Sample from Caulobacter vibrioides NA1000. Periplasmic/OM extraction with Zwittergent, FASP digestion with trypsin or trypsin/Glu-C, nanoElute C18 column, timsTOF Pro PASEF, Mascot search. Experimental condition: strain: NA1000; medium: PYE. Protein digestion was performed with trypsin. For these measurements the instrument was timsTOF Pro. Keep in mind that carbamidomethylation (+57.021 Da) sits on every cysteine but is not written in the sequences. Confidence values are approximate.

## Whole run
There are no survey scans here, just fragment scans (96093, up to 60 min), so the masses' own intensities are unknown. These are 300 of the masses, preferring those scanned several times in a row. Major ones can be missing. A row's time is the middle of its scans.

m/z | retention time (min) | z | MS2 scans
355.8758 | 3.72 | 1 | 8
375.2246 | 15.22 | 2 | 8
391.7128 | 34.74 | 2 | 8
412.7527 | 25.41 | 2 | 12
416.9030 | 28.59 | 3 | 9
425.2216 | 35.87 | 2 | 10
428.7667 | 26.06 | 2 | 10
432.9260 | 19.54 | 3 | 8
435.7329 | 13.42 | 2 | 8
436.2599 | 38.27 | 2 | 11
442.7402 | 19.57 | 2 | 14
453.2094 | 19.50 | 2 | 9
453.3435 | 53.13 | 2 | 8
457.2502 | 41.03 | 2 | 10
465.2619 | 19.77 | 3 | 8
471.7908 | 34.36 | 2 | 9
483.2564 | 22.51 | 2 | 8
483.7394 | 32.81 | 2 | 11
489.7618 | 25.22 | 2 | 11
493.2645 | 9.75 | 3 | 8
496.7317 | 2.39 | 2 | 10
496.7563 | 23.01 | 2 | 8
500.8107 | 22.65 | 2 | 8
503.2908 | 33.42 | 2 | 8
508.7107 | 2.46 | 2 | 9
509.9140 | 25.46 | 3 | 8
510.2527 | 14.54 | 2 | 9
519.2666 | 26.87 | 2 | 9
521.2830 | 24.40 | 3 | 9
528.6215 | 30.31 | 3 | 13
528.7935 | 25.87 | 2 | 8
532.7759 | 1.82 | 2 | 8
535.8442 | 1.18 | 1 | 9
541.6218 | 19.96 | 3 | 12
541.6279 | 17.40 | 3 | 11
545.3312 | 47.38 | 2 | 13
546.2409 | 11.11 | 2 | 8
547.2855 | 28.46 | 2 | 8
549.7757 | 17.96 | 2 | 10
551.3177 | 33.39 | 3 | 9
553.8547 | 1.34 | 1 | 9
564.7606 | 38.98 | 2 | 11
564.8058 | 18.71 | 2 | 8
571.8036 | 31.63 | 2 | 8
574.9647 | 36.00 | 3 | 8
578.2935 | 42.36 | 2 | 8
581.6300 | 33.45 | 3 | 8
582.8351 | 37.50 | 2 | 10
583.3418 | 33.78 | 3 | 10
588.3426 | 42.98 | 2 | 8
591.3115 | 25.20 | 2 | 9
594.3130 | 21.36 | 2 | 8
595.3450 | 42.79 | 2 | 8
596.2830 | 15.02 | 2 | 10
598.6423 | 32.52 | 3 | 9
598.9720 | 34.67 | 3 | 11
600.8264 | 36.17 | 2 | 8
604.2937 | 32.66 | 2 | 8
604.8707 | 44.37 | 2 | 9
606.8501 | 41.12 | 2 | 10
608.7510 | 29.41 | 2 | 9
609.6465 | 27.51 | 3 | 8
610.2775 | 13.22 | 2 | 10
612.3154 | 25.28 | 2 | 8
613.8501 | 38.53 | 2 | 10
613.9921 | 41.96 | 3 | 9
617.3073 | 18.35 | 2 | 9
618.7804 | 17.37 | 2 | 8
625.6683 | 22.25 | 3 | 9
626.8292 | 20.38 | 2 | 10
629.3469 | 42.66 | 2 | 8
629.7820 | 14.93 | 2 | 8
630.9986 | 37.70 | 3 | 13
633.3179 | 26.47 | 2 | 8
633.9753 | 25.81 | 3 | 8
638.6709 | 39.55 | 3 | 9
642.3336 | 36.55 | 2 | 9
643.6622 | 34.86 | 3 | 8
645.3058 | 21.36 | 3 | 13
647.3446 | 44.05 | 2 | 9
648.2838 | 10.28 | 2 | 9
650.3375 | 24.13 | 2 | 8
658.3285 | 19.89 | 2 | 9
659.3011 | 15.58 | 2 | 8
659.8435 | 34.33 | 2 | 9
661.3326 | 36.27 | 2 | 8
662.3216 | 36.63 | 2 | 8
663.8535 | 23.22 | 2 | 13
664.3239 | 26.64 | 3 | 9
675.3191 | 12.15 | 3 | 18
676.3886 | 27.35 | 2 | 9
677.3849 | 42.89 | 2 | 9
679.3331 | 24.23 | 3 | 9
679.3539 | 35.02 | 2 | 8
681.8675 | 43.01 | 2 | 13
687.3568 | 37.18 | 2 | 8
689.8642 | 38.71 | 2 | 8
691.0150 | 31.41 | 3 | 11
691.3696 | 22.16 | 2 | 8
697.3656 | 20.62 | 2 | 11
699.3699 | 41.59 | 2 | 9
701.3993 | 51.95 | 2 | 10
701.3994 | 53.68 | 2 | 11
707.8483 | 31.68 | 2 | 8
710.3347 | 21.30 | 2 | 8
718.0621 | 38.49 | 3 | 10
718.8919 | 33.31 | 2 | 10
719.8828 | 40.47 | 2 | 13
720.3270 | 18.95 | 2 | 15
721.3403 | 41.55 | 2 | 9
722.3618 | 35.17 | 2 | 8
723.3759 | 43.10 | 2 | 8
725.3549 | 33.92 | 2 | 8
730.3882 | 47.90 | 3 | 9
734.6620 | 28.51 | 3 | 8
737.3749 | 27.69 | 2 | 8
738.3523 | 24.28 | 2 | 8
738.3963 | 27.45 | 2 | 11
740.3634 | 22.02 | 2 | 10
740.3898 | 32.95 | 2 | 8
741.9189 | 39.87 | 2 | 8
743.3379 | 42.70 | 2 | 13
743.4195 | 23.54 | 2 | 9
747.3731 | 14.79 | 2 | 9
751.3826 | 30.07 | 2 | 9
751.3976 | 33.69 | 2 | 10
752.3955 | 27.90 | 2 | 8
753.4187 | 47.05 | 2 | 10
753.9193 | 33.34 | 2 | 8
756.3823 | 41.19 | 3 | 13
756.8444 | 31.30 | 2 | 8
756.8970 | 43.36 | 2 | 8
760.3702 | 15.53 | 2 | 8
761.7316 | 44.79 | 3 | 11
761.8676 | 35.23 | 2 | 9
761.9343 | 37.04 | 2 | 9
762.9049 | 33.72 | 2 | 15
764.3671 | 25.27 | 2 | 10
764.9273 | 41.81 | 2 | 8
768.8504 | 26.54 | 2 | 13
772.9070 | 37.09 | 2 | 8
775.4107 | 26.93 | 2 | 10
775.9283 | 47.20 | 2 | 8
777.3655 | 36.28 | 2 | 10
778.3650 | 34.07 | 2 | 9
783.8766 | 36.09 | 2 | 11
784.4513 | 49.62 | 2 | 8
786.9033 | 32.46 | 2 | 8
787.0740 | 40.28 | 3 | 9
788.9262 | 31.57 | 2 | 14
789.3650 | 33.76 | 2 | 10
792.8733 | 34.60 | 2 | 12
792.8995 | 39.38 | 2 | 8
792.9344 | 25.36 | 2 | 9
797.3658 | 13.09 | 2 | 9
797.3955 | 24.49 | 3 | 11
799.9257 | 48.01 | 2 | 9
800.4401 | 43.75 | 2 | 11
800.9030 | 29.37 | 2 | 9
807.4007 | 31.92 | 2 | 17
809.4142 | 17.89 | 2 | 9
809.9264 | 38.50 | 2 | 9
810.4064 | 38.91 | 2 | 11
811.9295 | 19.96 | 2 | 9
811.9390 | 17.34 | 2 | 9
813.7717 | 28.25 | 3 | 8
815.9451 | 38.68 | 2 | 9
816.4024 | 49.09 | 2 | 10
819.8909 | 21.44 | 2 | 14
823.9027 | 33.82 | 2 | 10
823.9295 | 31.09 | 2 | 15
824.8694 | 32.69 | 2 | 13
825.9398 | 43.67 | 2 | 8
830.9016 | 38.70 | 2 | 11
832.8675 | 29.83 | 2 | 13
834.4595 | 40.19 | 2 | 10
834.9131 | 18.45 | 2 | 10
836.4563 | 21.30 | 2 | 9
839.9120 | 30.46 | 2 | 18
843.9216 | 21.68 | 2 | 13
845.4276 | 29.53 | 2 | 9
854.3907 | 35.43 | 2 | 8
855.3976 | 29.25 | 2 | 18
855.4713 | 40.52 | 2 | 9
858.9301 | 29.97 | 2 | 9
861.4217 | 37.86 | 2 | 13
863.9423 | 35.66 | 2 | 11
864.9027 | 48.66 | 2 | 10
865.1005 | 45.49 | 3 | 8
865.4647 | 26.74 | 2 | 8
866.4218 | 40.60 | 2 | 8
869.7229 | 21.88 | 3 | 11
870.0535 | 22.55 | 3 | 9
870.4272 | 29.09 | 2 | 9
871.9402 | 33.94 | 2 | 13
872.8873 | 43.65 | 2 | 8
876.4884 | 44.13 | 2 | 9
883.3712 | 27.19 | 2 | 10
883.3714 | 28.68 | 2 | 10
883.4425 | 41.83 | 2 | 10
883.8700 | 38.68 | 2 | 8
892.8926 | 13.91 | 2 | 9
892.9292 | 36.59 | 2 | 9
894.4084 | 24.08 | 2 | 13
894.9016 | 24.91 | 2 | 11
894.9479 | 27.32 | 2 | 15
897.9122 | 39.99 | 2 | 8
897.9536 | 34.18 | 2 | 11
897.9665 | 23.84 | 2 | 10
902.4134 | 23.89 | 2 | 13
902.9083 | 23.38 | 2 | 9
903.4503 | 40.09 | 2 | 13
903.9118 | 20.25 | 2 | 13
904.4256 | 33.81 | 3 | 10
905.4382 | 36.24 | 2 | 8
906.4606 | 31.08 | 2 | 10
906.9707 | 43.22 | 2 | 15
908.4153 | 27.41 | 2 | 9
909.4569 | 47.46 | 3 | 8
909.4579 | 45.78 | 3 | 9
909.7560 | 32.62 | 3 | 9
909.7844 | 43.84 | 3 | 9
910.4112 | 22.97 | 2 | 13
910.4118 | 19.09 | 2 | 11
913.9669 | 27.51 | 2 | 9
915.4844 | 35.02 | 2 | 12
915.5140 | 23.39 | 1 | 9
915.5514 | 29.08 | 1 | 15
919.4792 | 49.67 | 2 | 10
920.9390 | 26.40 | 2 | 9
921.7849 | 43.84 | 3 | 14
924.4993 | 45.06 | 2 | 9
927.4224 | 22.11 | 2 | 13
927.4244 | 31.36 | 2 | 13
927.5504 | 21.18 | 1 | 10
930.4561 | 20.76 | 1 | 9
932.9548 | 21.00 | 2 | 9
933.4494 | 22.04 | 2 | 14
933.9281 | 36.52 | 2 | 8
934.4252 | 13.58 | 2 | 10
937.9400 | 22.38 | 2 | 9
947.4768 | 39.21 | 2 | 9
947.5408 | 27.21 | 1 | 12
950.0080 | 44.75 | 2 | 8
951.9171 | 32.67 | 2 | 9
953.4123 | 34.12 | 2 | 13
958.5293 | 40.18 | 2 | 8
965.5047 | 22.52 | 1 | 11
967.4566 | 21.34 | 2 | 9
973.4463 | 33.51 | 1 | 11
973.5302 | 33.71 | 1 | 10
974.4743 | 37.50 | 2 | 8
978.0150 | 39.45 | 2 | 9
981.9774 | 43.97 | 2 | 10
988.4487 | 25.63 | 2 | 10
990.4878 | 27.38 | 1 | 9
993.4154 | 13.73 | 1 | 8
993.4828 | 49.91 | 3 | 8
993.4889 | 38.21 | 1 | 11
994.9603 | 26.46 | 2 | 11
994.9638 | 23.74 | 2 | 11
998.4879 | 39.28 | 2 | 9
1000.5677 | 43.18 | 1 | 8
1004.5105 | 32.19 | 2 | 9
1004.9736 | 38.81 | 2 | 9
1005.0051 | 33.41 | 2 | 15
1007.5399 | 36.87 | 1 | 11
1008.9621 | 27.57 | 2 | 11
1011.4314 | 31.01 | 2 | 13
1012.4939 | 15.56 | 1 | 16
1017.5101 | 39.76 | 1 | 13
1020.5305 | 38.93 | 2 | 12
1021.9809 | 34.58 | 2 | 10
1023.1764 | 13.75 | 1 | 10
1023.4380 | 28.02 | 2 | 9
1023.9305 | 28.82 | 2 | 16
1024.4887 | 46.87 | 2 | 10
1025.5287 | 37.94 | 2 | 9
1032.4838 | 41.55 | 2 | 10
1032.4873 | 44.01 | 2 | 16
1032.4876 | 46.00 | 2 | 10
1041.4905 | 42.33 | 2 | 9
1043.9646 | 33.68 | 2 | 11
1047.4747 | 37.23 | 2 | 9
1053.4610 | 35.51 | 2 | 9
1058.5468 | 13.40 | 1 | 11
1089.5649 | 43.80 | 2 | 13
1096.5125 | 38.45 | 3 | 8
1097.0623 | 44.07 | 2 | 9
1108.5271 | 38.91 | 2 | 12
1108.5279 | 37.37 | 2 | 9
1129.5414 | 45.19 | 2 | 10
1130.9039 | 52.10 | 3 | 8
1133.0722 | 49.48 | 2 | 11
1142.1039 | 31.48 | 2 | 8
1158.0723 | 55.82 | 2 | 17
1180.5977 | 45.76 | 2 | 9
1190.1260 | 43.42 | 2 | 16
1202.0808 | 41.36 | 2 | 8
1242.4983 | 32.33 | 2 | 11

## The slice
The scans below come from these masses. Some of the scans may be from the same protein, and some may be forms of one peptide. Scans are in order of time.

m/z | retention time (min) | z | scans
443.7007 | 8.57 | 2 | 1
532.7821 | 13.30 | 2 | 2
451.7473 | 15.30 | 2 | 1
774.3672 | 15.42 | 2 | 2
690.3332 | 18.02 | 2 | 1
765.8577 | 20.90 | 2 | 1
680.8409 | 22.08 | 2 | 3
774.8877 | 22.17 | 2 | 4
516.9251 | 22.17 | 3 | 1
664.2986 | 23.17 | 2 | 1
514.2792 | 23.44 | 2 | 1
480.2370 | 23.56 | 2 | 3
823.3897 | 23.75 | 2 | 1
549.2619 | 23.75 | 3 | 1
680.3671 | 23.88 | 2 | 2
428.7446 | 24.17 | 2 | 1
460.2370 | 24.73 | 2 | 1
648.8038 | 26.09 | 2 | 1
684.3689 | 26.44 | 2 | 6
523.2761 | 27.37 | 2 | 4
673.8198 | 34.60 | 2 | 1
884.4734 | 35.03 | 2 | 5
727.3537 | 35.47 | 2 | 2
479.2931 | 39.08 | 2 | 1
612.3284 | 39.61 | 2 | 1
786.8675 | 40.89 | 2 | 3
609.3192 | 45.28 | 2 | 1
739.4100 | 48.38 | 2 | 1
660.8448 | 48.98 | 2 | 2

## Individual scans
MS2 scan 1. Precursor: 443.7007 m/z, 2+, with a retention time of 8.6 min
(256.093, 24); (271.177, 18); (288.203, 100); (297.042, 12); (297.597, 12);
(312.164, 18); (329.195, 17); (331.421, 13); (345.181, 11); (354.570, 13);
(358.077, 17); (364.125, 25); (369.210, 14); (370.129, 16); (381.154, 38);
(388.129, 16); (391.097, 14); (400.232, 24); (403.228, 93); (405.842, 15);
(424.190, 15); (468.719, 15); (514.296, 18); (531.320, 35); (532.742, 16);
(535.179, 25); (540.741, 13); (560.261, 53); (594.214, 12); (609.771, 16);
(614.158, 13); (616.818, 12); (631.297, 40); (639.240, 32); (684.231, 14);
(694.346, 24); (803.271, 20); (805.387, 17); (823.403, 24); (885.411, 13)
Candidates, best first: unidentified

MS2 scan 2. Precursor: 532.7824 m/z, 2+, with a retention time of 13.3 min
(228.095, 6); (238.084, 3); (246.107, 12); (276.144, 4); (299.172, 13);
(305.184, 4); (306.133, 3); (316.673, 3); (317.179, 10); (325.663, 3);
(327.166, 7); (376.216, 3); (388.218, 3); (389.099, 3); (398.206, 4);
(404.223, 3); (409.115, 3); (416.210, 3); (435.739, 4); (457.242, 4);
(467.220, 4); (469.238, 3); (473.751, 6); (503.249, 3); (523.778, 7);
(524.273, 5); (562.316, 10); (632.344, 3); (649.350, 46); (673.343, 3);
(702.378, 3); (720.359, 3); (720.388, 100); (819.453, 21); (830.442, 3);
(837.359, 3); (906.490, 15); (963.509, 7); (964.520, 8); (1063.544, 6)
Candidates, best first:
* TGSVASSVAASK 0.99
Protein: non-specific protein-tyrosine kinase (CCNA_00163, A0A0H3C4L4)
Interpreted peaks: 228.095 [b3-H2O]; 246.107 [b3]; 305.184 [y3]; 327.166 [b4-H2O]; 376.216 [y4]; 388.218 [a5]; 398.206 [b5-H2O]; 416.210 [b5]; 473.751 [y11-NH3++]; 503.249 [b6]; 523.778 [precursor-H2O++]; 524.273 [precursor-NH3++]; 562.316 [y6]; 649.350 [y7]; 702.378 [y8-H2O]; 720.388 [y8]; 819.453 [y9]; 906.490 [y10]; 963.509 [y11]; 964.520 [y11 isotope]

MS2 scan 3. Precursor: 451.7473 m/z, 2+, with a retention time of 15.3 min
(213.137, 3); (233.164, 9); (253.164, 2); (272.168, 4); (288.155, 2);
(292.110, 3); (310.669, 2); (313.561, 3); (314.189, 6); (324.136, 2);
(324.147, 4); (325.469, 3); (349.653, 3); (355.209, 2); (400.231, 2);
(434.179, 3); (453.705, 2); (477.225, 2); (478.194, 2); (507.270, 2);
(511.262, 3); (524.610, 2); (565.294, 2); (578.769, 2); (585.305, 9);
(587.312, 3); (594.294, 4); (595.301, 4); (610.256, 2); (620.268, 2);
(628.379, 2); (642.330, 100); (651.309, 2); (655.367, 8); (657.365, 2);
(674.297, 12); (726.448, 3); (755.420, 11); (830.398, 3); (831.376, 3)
Candidates, best first:
* FIGGQQPR 0.99
Protein: Ribosomal-protein-alanine acetyltransferase (CCNA_00329, A0A0H3C6J1)
Interpreted peaks: 233.164 [a2]; 272.168 [y2]; 400.231 [y3]; 511.262 [y4-NH3]; 585.305 [y5]; 642.330 [y6]; 755.420 [y7]

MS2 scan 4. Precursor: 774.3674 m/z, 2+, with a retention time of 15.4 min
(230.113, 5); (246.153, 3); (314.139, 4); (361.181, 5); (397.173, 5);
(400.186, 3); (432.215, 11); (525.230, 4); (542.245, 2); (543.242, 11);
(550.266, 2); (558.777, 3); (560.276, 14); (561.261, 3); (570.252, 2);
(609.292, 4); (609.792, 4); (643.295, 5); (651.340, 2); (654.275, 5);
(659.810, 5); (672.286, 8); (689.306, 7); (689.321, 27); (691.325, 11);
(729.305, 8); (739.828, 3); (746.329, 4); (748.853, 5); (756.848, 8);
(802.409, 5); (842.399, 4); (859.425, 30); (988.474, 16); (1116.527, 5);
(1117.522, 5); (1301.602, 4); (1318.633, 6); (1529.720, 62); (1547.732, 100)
Candidates, best first:
* QTTTQEGIEQADAR 0.99
Protein: non-specific protein-tyrosine kinase (CCNA_00163, A0A0H3C4L4)
Interpreted peaks: 230.113 [b2]; 246.153 [y2]; 314.139 [b3-NH3]; 361.181 [y3]; 432.215 [b4]; 543.242 [b5-NH3]; 558.777 [y10++]; 560.276 [b5]; 609.292 [y11++]; 609.792 [y11++ isotope]; 659.810 [y12++]; 672.286 [b6-NH3]; 689.306 [b6]; 689.321 [y6]; 729.305 [b7-NH3]; 746.329 [b7]; 802.409 [y7]; 842.399 [b8-NH3]; 859.425 [b8]; 988.474 [b9]; 1116.527 [b10]; 1117.522 [b10 isotope]; 1301.602 [y12-NH3]; 1318.633 [y12]; 1547.732 [precursor]

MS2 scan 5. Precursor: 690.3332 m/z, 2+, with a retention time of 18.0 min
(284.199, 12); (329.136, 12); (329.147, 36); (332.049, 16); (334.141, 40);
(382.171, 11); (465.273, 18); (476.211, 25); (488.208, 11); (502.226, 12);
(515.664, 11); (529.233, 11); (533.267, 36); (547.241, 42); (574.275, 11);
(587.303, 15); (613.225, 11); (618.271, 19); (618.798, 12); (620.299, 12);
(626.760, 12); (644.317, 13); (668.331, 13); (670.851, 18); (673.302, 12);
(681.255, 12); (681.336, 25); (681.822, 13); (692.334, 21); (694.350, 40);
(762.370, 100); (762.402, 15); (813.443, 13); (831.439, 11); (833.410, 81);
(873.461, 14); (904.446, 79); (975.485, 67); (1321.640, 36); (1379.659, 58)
Candidates, best first:
* FADAAAATQGAETR 0.90
Protein: ABC-2 type transport system permease protein (B7Z12_11055, A0A258D4T9)
Interpreted peaks: 329.147 [internal ADAA]; 334.141 [b3]; 476.211 [b5]; 529.233 [b6-H2O]; 533.267 [y5]; 681.822 [precursor-NH3++]; 762.370 [y7]; 833.410 [y8]; 904.446 [y9]; 975.485 [y10]; 1379.659 [precursor]

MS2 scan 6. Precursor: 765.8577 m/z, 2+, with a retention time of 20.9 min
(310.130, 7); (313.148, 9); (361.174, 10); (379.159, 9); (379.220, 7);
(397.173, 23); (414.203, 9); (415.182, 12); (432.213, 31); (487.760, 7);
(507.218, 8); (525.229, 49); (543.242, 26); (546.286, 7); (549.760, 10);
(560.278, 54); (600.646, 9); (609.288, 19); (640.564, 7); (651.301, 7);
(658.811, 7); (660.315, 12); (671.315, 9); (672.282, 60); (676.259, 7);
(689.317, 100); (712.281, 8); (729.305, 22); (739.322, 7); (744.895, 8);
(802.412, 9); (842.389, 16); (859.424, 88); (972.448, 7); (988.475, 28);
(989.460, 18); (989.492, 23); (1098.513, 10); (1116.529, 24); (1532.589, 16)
Compared with scan 4, the neutral mass is about 17.02 Da lighter. Recurring here: scan 4's y6, y7 and y11++. Shifted by that mass: scan 4's b6 to 672.282, b7 to 729.305, b8 to 842.389.
Candidates, best first:
* [Gln->pyro-Glu]-QTTTQEGIEQADAR 0.99
Protein: non-specific protein-tyrosine kinase (CCNA_00163, A0A0H3C4L4)
Interpreted peaks: 397.173 [b4-H2O]; 414.203 [y4-H2O]; 415.182 [b4]; 525.229 [b5-H2O]; 543.242 [b5]; 549.760 [y10-H2O++]; 560.278 [y5]; 609.288 [y11++]; 651.301 [y12-NH3++]; 671.315 [y6-H2O]; 672.282 [b6]; 689.317 [y6]; 712.281 [b7-NH3]; 729.305 [b7]; 802.412 [y7]; 842.389 [b8]; 859.424 [y8]; 988.475 [y9]; 1098.513 [y10-H2O]; 1116.529 [y10]

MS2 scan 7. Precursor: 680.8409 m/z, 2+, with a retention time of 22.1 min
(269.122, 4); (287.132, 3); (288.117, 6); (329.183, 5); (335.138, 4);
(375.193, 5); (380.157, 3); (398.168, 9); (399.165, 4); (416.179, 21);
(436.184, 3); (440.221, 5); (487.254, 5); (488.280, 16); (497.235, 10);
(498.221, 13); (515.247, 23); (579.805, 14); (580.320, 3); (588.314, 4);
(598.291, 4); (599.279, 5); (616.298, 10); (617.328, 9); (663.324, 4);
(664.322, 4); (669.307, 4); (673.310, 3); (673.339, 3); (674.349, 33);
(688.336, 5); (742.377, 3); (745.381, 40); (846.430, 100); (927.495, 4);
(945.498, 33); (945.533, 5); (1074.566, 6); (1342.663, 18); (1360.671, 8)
Candidates, best first:
* ADTQVTAGELAER 0.99
Protein: Rrf2 family protein (CCNA_02708, A0A0H3CAI9)
Interpreted peaks: 287.132 [y2-NH3]; 288.117 [b3]; 329.183 [internal TQV]; 375.193 [y3]; 398.168 [b4-H2O]; 416.179 [b4]; 488.280 [y4]; 497.235 [b5-H2O]; 498.221 [b5-NH3]; 515.247 [b5]; 598.291 [b6-H2O]; 616.298 [b6]; 617.328 [y5]; 674.349 [y6]; 745.381 [y7]; 846.430 [y8]; 927.495 [y9-H2O]; 945.498 [y9]; 1360.671 [precursor]

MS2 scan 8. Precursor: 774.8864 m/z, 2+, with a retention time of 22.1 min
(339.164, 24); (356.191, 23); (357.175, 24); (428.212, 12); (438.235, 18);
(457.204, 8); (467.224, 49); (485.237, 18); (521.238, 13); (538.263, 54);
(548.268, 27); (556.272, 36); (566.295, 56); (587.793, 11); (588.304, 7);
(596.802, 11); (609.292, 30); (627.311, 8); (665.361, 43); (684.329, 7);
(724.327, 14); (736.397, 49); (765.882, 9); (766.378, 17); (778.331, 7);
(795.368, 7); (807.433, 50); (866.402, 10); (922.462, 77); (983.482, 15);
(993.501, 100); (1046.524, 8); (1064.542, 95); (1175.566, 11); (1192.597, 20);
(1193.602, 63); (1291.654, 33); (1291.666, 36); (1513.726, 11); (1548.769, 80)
Candidates, best first:
* EQVQAADAAVQQYK 0.99
Protein: non-specific protein-tyrosine kinase (CCNA_00163, A0A0H3C4L4)
Interpreted peaks: 339.164 [b3-H2O]; 356.191 [internal QVQ]; 357.175 [b3]; 438.235 [y3]; 467.224 [b4-H2O]; 485.237 [b4]; 538.263 [b5-H2O]; 556.272 [b5]; 566.295 [y4]; 587.793 [y11-H2O++]; 596.802 [y11++]; 627.311 [b6]; 665.361 [y5]; 724.327 [b7-H2O]; 736.397 [y6]; 765.882 [precursor-H2O++]; 766.378 [precursor-NH3++]; 795.368 [b8-H2O]; 807.433 [y7]; 866.402 [b9-H2O]; 922.462 [y8]; 983.482 [b10]; 993.501 [y9]; 1046.524 [y10-H2O]; 1064.542 [y10]; 1175.566 [y11-NH3]; 1192.597 [y11]; 1291.666 [y12]; 1548.769 [precursor]

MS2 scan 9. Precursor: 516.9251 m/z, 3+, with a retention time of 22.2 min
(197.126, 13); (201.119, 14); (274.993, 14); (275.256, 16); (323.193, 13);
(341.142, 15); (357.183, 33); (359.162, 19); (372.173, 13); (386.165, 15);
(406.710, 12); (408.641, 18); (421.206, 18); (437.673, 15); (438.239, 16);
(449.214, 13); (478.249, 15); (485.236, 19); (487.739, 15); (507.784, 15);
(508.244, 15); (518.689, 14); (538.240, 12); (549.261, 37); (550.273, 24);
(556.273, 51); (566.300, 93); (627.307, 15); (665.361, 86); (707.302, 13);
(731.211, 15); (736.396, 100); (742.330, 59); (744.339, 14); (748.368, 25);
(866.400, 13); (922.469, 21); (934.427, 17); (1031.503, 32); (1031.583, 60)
Same neutral mass as scan 8, at another charge and at about the same time. Recurring here: that scan's b4, b5, b6, y3, y4, y5, y6 and y8.
Candidates, best first:
* EQVQAADAAVQQYK 0.99
Protein: non-specific protein-tyrosine kinase (CCNA_00163, A0A0H3C4L4)
Interpreted peaks: 357.183 [b3]; 386.165 [internal QAAD]; 421.206 [y3-NH3]; 438.239 [y3]; 485.236 [b4]; 549.261 [y4-NH3]; 556.273 [b5]; 566.300 [y4]; 627.307 [b6]; 665.361 [y5]; 736.396 [y6]; 742.330 [b7]; 866.400 [b9-H2O]; 922.469 [y8]

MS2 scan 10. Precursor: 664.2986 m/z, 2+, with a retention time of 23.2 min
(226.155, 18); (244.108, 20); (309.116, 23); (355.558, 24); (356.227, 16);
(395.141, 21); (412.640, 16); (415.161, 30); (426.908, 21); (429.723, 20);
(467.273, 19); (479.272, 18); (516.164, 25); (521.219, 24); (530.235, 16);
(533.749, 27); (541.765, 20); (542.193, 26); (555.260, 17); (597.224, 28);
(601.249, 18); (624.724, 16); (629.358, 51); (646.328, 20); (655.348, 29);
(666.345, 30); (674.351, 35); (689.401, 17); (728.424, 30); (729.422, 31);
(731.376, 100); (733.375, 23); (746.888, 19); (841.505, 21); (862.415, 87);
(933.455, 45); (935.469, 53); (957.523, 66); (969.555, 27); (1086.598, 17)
Candidates, best first:
* SCFAMGQSAGGVR 0.90
Protein: Nitropropane dioxygenase/trans-enoyl-CoA reductase family (CCNA_03489, A0A0H3CD75)
Interpreted peaks: 395.141 [b3]; 597.224 [b5]; 674.351 [y7]; 731.376 [y8]; 862.415 [y9]; 933.455 [y10]

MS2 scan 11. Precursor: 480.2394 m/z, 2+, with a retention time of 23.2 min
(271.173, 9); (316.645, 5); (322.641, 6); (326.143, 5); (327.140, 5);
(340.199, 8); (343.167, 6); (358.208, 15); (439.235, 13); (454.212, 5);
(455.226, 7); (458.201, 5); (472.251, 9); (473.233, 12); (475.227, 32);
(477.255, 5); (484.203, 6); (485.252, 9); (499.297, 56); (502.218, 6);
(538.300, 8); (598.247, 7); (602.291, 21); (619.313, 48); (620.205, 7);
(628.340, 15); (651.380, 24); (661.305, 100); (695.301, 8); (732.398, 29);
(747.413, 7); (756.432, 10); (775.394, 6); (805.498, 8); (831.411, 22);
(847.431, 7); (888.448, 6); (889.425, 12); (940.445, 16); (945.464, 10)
Candidates, best first:
* AGGLWNEGR 0.99
Protein: Alpha-methylacyl-CoA racemase (CCNA_01917, A0A0H3C7Q8)
Interpreted peaks: 322.641 [y5-NH3++]; 458.201 [y4-NH3]; 475.227 [y4]; 485.252 [b5]; 661.305 [y5]; 831.411 [y7]

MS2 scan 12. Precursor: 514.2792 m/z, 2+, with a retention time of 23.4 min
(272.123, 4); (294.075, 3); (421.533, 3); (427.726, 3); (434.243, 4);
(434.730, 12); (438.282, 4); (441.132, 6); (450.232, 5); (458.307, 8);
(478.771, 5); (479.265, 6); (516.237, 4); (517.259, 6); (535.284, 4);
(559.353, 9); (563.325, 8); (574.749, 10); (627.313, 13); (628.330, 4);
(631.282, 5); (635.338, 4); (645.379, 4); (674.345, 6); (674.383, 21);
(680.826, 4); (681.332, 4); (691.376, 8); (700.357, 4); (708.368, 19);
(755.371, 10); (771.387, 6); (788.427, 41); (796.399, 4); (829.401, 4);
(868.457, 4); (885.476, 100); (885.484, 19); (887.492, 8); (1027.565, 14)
Candidates, best first:
* AAPNDTGLLR 0.99
Protein: Tetratricopeptide repeat family protein (CCNA_01396, A0A0H3C996)
Interpreted peaks: 434.243 [y8-H2O++]; 434.730 [y8-NH3++]; 458.307 [y4]; 559.353 [y5]; 674.383 [y6]; 788.427 [y7]; 868.457 [y8-NH3]; 885.476 [y8]

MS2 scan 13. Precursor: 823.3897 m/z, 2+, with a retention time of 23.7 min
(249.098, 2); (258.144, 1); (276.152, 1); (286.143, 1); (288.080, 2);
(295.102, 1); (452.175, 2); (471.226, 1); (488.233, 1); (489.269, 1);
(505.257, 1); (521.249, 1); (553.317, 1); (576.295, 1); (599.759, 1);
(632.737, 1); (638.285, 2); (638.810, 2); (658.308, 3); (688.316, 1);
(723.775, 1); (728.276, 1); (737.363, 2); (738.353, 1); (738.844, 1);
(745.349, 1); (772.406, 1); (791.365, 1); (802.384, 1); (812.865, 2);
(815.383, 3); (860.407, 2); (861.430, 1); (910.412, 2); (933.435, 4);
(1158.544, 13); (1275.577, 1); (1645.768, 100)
Candidates, best first:
* TGITDPQFQHQMSR 0.90
Protein: Alpha-methylacyl-CoA racemase (CCNA_01917, A0A0H3C7Q8)
Interpreted peaks: 488.233 [b5]; 521.249 [y4]; 658.308 [y5]; 860.407 [b8]; 933.435 [y7]; 1158.544 [y9]; 1645.768 [precursor]

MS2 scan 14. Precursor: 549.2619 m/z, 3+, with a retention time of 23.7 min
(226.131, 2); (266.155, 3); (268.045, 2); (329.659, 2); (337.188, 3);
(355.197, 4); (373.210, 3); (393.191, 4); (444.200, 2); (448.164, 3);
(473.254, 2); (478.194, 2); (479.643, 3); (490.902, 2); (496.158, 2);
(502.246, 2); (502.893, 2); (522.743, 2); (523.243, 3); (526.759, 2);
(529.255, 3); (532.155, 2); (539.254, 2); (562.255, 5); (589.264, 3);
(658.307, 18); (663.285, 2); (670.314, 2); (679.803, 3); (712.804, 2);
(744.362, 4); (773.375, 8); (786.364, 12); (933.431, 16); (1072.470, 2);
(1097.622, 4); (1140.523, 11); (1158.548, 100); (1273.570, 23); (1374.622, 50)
The same neutral mass as scan 13, in a different charge state and at about the same time. Recurring here: scan 13's y5, y7 and y9.
Candidates, best first:
* TGITDPQFQHQMSR 0.99
Protein: Alpha-methylacyl-CoA racemase (CCNA_01917, A0A0H3C7Q8)
Interpreted peaks: 329.659 [y5++]; 355.197 [b4-H2O]; 373.210 [b4]; 393.191 [y3]; 522.743 [y8-NH3++]; 523.243 [y8-NH3++ isotope]; 658.307 [y5]; 744.362 [y12++]; 786.364 [y6]; 933.431 [y7]; 1140.523 [y9-H2O]; 1158.548 [y9]; 1273.570 [y10]; 1374.622 [y11]

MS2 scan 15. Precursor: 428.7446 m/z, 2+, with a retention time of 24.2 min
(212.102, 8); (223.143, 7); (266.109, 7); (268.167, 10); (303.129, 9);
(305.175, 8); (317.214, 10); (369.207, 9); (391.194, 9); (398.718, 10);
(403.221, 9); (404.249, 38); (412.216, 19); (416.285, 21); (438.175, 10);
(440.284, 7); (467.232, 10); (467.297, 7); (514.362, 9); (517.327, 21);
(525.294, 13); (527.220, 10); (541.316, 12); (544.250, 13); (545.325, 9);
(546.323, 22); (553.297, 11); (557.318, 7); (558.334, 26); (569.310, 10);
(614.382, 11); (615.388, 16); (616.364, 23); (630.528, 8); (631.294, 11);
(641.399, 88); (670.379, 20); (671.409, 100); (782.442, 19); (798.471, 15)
Candidates, best first:
* GQGPLSGLK 0.90
Protein: Alpha-methylacyl-CoA racemase (CCNA_01917, A0A0H3C7Q8)
Interpreted peaks: 317.214 [y3]; 404.249 [y4]; 517.327 [y5]; 614.382 [y6]; 671.409 [y7]; 782.442 [y8-NH3]

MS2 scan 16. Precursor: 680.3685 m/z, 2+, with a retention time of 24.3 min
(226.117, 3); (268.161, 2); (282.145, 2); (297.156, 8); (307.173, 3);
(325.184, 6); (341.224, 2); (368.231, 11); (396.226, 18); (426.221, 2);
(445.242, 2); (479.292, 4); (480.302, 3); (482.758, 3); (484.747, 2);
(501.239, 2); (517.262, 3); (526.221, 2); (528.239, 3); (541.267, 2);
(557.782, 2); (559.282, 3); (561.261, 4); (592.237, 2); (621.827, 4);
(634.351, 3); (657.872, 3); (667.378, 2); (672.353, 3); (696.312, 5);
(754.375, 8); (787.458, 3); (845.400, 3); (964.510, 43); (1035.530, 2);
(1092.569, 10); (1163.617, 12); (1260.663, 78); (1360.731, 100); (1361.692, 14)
Candidates, best first:
* VPAGAPLYASAQSK 0.90
Protein: Tetratricopeptide repeat family protein (CCNA_01396, A0A0H3C996)
Interpreted peaks: 226.117 [internal PAG]; 268.161 [b3]; 297.156 [internal PAGA]; 307.173 [b4-H2O]; 325.184 [b4]; 368.231 [a5]; 396.226 [b5]; 445.242 [internal APLY]; 482.758 [y9++]; 621.827 [y13-H2O++]; 754.375 [y7]; 964.510 [y9]; 1035.530 [y10]; 1092.569 [y11]; 1163.617 [y12]; 1260.663 [y13]

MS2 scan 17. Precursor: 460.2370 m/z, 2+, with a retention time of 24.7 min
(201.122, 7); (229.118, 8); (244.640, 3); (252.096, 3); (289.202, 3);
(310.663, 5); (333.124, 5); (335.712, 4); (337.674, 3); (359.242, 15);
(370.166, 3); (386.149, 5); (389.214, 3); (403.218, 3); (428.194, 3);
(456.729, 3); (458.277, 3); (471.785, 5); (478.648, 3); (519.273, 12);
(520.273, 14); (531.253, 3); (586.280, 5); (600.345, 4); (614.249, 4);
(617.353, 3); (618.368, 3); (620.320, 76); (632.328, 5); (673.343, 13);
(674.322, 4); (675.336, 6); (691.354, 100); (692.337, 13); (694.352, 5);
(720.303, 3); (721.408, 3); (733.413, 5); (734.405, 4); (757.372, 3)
Candidates, best first:
* DLATCALR 0.65
* DIATCALR 0.35
The I/L forms fit the peaks equally well.
Protein: Rrf2 family protein (CCNA_02708, A0A0H3CAI9)
Interpreted peaks for the first candidate: 201.122 [a2]; 229.118 [b2]; 310.663 [y5++]; 333.124 [internal ATC]; 337.674 [y6-NH3++]; 359.242 [y3]; 519.273 [y4]; 614.249 [b6-H2O]; 620.320 [y5]; 673.343 [y6-H2O]; 674.322 [y6-NH3]; 691.354 [y6]

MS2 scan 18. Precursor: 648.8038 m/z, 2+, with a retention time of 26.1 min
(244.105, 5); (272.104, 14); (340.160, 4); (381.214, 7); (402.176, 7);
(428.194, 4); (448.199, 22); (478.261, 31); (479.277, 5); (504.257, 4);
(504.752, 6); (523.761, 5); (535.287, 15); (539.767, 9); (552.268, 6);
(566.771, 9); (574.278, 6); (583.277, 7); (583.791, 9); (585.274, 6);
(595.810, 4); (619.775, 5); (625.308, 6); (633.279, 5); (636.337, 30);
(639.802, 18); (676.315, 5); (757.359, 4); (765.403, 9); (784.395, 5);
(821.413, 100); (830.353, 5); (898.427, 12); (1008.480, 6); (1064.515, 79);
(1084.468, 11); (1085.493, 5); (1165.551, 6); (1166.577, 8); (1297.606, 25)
Candidates, best first:
* MTGWGQTGPYAK 0.99
Protein: Alpha-methylacyl-CoA racemase (CCNA_01917, A0A0H3C7Q8)
Interpreted peaks: 244.105 [internal GW]; 272.104 [b3-H2O]; 381.214 [y3]; 402.176 [internal TGWG]; 478.261 [y4]; 504.257 [y9++]; 523.761 [y10-H2O++]; 535.287 [y5]; 574.278 [y11-H2O++]; 583.277 [y11++]; 636.337 [y6]; 639.802 [precursor-H2O++]; 821.413 [y8]; 1064.515 [y10]; 1165.551 [y11]

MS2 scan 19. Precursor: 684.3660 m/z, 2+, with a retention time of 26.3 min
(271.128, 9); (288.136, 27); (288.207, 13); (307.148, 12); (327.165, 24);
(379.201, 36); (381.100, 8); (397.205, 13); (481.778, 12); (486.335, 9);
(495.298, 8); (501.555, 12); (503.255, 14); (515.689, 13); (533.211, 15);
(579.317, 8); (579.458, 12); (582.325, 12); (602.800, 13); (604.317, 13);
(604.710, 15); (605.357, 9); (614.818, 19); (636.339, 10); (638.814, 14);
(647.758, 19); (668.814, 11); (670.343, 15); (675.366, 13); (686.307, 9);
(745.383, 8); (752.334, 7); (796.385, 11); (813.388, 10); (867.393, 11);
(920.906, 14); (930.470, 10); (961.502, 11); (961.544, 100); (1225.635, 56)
Candidates, best first:
* FSATPGAIQGPPPK 0.90
Protein: Alpha-methylacyl-CoA racemase (CCNA_01917, A0A0H3C7Q8)
Interpreted peaks: 288.136 [b3-H2O]; 327.165 [internal ATPG]; 495.298 [y5]; 675.366 [precursor-H2O++]; 745.383 [b8]; 930.470 [b10]; 961.544 [y10]

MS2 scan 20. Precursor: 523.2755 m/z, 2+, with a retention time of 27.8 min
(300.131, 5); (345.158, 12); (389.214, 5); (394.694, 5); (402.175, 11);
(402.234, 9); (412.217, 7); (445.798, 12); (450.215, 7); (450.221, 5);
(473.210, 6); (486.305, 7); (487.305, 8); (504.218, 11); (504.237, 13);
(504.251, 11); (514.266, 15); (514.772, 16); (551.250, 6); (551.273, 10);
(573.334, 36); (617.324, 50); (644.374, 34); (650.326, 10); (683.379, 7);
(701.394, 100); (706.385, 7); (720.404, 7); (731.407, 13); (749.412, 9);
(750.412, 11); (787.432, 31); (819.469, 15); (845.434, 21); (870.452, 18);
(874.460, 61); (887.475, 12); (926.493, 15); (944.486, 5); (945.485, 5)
Candidates, best first:
* TGWGASTLPR 0.99
Protein: Carboxymethylenebutenolidase (CCNA_00510, A0A0H3C5K6)
Interpreted peaks: 345.158 [b3]; 402.175 [b4]; 473.210 [b5]; 486.305 [y4]; 514.266 [precursor-H2O++]; 573.334 [y5]; 644.374 [y6]; 683.379 [y7-H2O]; 701.394 [y7]; 870.452 [y8-NH3]; 887.475 [y8]; 926.493 [y9-H2O]; 944.486 [y9]; 945.485 [y9 isotope]
Likely co-fragmented peptide: TASGILDVDR (2+, m/z 523.78): 389.214 [y3]; 617.324 [y5]; 787.432 [y7]; 874.460 [y8]

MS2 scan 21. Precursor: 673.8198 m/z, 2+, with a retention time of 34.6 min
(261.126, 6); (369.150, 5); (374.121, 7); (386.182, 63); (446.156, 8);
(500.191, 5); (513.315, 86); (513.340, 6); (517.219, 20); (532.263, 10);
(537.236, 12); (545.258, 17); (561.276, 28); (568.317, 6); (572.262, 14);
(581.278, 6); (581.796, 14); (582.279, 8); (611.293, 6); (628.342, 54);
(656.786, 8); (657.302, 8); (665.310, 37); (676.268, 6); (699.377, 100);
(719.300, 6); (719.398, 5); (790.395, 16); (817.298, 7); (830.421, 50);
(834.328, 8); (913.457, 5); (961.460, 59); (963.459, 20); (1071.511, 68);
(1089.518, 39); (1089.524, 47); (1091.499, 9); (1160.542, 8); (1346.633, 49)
Candidates, best first:
* WAQMMADPVAAR 0.99
Protein: Ribosomal-protein-alanine acetyltransferase (CCNA_00329, A0A0H3C6J1)
Interpreted peaks: 386.182 [b3]; 500.191 [b4-NH3]; 513.315 [y5]; 517.219 [b4]; 545.258 [y10++]; 572.262 [y11-NH3++]; 628.342 [y6]; 665.310 [precursor-NH3++]; 699.377 [y7]; 719.300 [b6]; 817.298 [b7-NH3]; 830.421 [y8]; 834.328 [b7]; 961.460 [y9]; 1071.511 [y10-H2O]; 1089.518 [y10]; 1346.633 [precursor]

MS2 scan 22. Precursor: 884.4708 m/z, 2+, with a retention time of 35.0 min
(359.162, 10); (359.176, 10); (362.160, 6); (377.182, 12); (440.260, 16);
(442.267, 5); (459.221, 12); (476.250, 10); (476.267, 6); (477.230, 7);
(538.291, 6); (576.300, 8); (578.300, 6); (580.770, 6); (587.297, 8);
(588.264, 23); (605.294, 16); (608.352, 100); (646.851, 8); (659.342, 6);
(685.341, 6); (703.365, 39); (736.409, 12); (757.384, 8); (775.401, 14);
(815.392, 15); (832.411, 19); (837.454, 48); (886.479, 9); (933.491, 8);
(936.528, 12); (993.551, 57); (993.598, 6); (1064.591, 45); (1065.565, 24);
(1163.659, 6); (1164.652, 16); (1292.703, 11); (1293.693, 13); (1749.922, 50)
Candidates, best first:
* QTFVEVAGVTQPAPAPR 0.99
Protein: Alpha-methylacyl-CoA racemase (CCNA_01917, A0A0H3C7Q8)
Interpreted peaks: 359.176 [b3-H2O]; 377.182 [b3]; 440.260 [y4]; 459.221 [b4-NH3]; 476.250 [b4]; 588.264 [b5-NH3]; 605.294 [b5]; 608.352 [y6]; 646.851 [y13++]; 736.409 [y7]; 757.384 [b7-H2O]; 775.401 [b7]; 815.392 [b8-NH3]; 832.411 [b8]; 837.454 [y8]; 936.528 [y9]; 993.551 [y10]; 1064.591 [y11]; 1163.659 [y12]; 1292.703 [y13]

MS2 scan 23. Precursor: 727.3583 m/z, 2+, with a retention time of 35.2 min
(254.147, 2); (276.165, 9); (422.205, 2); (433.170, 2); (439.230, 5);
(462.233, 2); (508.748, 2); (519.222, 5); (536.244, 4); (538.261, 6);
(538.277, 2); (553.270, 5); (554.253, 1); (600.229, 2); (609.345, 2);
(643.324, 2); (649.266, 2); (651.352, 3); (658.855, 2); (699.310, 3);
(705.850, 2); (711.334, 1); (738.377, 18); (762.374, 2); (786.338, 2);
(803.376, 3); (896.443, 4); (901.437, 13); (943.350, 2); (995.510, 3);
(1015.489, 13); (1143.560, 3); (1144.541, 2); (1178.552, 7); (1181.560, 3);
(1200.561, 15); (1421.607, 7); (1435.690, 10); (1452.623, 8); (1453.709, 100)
Candidates, best first:
* GPVGQNYSLFDTR 0.99
Protein: Tetratricopeptide repeat family protein (CCNA_01396, A0A0H3C996)
Interpreted peaks: 254.147 [b3]; 276.165 [y2]; 422.205 [b5-NH3]; 439.230 [b5]; 536.244 [b6-NH3]; 538.261 [y4]; 553.270 [b6]; 651.352 [y5]; 699.310 [b7-NH3]; 738.377 [y6]; 786.338 [b8-NH3]; 803.376 [b8]; 901.437 [y7]; 1015.489 [y8]; 1143.560 [y9]; 1178.552 [b11]; 1200.561 [y10]; 1453.709 [precursor]

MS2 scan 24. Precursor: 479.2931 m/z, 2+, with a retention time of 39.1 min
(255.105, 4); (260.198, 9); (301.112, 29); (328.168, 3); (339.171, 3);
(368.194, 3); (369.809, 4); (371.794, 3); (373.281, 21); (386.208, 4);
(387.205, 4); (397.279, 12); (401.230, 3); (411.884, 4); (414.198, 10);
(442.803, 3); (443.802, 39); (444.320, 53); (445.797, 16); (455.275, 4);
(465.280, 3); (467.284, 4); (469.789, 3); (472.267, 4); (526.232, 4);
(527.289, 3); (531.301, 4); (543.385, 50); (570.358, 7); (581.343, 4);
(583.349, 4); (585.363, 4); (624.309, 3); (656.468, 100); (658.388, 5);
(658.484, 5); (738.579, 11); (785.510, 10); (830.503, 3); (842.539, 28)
Candidates, best first:
* GGGEIVALLK picked at isotope +1 0.90
Protein: Malate dehydrogenase (mdh, B8GVT2)
Interpreted peaks: 260.198 [y2]; 301.112 [b4]; 373.281 [y3]; 397.279 [internal IVAL]; 414.198 [b5]; 444.320 [y4]; 469.789 [precursor-H2O++]; 543.385 [y5]; 656.468 [y6]; 785.510 [y7]; 842.539 [y8]

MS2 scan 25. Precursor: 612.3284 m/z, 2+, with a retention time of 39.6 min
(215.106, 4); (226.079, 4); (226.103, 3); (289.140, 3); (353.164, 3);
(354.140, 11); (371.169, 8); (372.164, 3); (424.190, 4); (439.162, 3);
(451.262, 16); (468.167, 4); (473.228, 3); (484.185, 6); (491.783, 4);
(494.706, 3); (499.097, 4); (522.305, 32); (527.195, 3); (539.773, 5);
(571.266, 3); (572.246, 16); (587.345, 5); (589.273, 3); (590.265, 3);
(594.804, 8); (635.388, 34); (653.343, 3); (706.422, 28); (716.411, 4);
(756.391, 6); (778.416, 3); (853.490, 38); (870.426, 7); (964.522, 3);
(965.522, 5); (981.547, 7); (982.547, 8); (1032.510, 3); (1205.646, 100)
Candidates, best first:
* QNQFALAYLR 0.99
Protein: Tetratricopeptide repeat family protein (CCNA_01396, A0A0H3C996)
Interpreted peaks: 226.079 [b2-NH3]; 354.140 [b3-NH3]; 371.169 [b3]; 451.262 [y3]; 522.305 [y4]; 571.266 [b5-H2O]; 572.246 [b5-NH3]; 589.273 [b5]; 635.388 [y5]; 706.422 [y6]; 853.490 [y7]; 964.522 [y8-NH3]; 981.547 [y8]; 982.547 [y8 isotope]; 1032.510 [b9-NH3]

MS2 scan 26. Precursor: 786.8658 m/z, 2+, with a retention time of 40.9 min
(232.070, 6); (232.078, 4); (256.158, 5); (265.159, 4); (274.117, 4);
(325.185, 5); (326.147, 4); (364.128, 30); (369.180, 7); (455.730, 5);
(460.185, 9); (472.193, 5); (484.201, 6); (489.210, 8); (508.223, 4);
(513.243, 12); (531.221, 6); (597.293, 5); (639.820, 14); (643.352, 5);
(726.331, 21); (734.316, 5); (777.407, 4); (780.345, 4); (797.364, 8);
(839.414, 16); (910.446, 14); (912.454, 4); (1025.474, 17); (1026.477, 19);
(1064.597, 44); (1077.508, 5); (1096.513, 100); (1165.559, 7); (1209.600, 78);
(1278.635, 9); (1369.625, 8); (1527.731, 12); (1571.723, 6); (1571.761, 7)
Candidates, best first:
* TLM[Oxidation]GEDASESLFTR 0.60
* something unlisted 0.40
Protein: ABC-2 type transport system permease protein (B7Z12_11055, A0A258D4T9), if the peptide is right
Interpreted peaks: 455.730 [y8++]; 513.243 [y9++]; 839.414 [y7]; 910.446 [y8]; 1025.474 [y9]; 1026.477 [y9 isotope]

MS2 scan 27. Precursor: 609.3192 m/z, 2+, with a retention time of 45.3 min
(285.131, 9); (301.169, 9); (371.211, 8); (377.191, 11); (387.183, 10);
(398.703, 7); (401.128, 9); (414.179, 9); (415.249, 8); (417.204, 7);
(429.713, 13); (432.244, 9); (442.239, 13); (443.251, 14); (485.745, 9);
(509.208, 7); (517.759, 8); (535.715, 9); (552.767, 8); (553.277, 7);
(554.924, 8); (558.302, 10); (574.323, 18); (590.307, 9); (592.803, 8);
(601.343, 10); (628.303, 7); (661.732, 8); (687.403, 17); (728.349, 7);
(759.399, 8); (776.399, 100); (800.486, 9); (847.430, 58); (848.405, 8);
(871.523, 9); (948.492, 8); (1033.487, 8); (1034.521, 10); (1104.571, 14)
Candidates, best first:
* IAWAWSALGDK 0.99
Protein: Tetratricopeptide repeat family protein (CCNA_01396, A0A0H3C996)
Interpreted peaks: 371.211 [b3]; 432.244 [y4]; 442.239 [b4]; 552.767 [y10++]; 590.307 [y6]; 776.399 [y7]; 847.430 [y8]

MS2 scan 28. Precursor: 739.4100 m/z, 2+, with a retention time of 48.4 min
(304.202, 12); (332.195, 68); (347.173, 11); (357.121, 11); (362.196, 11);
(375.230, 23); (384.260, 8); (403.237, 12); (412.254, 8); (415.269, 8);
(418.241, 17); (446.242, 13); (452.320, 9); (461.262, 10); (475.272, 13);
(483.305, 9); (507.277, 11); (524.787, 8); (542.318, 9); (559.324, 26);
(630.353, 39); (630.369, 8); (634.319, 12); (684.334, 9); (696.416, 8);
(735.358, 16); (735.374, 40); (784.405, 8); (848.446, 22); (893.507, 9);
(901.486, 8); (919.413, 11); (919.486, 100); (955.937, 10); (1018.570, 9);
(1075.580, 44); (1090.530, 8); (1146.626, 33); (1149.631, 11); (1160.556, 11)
Candidates, best first:
* AFIAGVALTQMDLK 0.99
Protein: non-specific protein-tyrosine kinase (CCNA_00163, A0A0H3C4L4)
Interpreted peaks: 304.202 [a3]; 332.195 [b3]; 375.230 [y3]; 403.237 [b4]; 559.324 [b6]; 630.353 [y12++]; 630.369 [b7]; 634.319 [y5]; 735.374 [y6]; 848.446 [y7]; 901.486 [y8-H2O]; 919.486 [y8]; 1018.570 [y9]; 1075.580 [y10]; 1146.626 [y11]

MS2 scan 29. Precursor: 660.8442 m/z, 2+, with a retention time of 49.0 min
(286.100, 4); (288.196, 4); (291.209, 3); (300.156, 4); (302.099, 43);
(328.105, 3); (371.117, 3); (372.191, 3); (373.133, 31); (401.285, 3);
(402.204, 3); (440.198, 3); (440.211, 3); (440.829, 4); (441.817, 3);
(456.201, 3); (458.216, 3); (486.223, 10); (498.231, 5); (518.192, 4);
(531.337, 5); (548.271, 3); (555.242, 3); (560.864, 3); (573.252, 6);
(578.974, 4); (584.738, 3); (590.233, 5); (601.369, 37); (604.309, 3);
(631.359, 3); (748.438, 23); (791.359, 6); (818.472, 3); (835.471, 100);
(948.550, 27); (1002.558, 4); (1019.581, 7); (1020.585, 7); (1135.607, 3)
Candidates, best first:
* DADAISFAEIIR 0.99
Protein: Rrf2 family protein (CCNA_02708, A0A0H3CAI9)
Interpreted peaks: 300.156 [internal DAI]; 302.099 [b3]; 373.133 [b4]; 401.285 [y3]; 486.223 [b5]; 555.242 [b6-H2O]; 573.252 [b6]; 601.369 [y5]; 748.438 [y6]; 791.359 [b8]; 835.471 [y7]; 948.550 [y8]; 1002.558 [y9-NH3]; 1019.581 [y9]; 1020.585 [y9 isotope]

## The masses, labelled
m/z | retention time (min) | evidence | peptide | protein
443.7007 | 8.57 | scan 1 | unknown | -
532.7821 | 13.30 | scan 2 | TGSVASSVAASK | non-specific protein-tyrosine kinase (A0A0H3C4L4)
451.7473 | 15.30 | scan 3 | FIGGQQPR | Ribosomal-protein-alanine acetyltransferase (A0A0H3C6J1)
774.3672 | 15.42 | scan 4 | QTTTQEGIEQADAR | non-specific protein-tyrosine kinase (A0A0H3C4L4)
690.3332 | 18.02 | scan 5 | FADAAAATQGAETR | ABC-2 type transport system permease protein (A0A258D4T9)
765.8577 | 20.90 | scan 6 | [Gln->pyro-Glu]-QTTTQEGIEQADAR | non-specific protein-tyrosine kinase (A0A0H3C4L4)
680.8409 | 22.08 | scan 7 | ADTQVTAGELAER | Rrf2 family protein (A0A0H3CAI9)
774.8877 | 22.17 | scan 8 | EQVQAADAAVQQYK | non-specific protein-tyrosine kinase (A0A0H3C4L4)
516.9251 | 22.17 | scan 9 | EQVQAADAAVQQYK | non-specific protein-tyrosine kinase (A0A0H3C4L4)
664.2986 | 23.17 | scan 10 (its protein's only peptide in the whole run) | SCFAMGQSAGGVR | Nitropropane dioxygenase/trans-enoyl-CoA reductase family (A0A0H3CD75) (rests on one peptide)
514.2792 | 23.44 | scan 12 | AAPNDTGLLR | Tetratricopeptide repeat family protein (A0A0H3C996)
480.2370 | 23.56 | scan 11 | AGGLWNEGR | Alpha-methylacyl-CoA racemase (A0A0H3C7Q8)
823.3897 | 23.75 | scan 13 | TGITDPQFQHQMSR | Alpha-methylacyl-CoA racemase (A0A0H3C7Q8)
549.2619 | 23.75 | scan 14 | TGITDPQFQHQMSR | Alpha-methylacyl-CoA racemase (A0A0H3C7Q8)
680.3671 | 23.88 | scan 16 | VPAGAPLYASAQSK | Tetratricopeptide repeat family protein (A0A0H3C996)
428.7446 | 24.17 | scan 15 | GQGPLSGLK | Alpha-methylacyl-CoA racemase (A0A0H3C7Q8)
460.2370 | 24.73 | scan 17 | DLATCALR (I or L uncertain) | Rrf2 family protein (A0A0H3CAI9)
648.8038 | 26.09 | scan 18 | MTGWGQTGPYAK | Alpha-methylacyl-CoA racemase (A0A0H3C7Q8)
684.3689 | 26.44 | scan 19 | FSATPGAIQGPPPK | Alpha-methylacyl-CoA racemase (A0A0H3C7Q8)
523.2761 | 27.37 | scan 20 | TGWGASTLPR | Carboxymethylenebutenolidase (A0A0H3C5K6)
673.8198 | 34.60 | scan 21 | WAQMMADPVAAR | Ribosomal-protein-alanine acetyltransferase (A0A0H3C6J1)
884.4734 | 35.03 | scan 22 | QTFVEVAGVTQPAPAPR | Alpha-methylacyl-CoA racemase (A0A0H3C7Q8)
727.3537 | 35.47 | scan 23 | GPVGQNYSLFDTR | Tetratricopeptide repeat family protein (A0A0H3C996)
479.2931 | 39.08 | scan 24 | GGGEIVALLK picked at isotope +1 | mdh
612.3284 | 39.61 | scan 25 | QNQFALAYLR | Tetratricopeptide repeat family protein (A0A0H3C996)
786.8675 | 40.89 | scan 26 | TLM[Oxidation]GEDASESLFTR (uncertain) | ABC-2 type transport system permease protein (A0A258D4T9), if the peptide is right
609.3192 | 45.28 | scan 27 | IAWAWSALGDK | Tetratricopeptide repeat family protein (A0A0H3C996)
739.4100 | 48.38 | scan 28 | AFIAGVALTQMDLK | non-specific protein-tyrosine kinase (A0A0H3C4L4)
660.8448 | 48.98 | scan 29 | DADAISFAEIIR | Rrf2 family protein (A0A0H3CAI9)

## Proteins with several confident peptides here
- Scans 2, 4, 6, 8, 9 and 28: 4 peptides of non-specific protein-tyrosine kinase (CCNA_00163, A0A0H3C4L4). These scans cover residues 228-241, 369-380, 416-429 and 703-716 of its 739 residues.
- Scans 3 and 21: 2 peptides of Ribosomal-protein-alanine acetyltransferase (CCNA_00329, A0A0H3C6J1). These scans cover residues 27-46 of its 182 residues.
- Scans 7, 17 and 29: 3 peptides of Rrf2 family protein (CCNA_02708, A0A0H3CAI9). These scans cover residues 19-31, 67-78 and 103-110 of its 143 residues.
- Scans 11, 13, 14, 15, 18, 19 and 22: 6 peptides of Alpha-methylacyl-CoA racemase (CCNA_01917, A0A0H3C7Q8). These scans cover residues 2-10, 112-123, 204-212, 252-265 and 317-347 of its 375 residues.
- Scans 12, 16, 23, 25 and 27: 5 peptides of Tetratricopeptide repeat family protein (CCNA_01396, A0A0H3C996). These scans cover residues 30-42, 243-252, 289-298 and 334-358 of its 576 residues.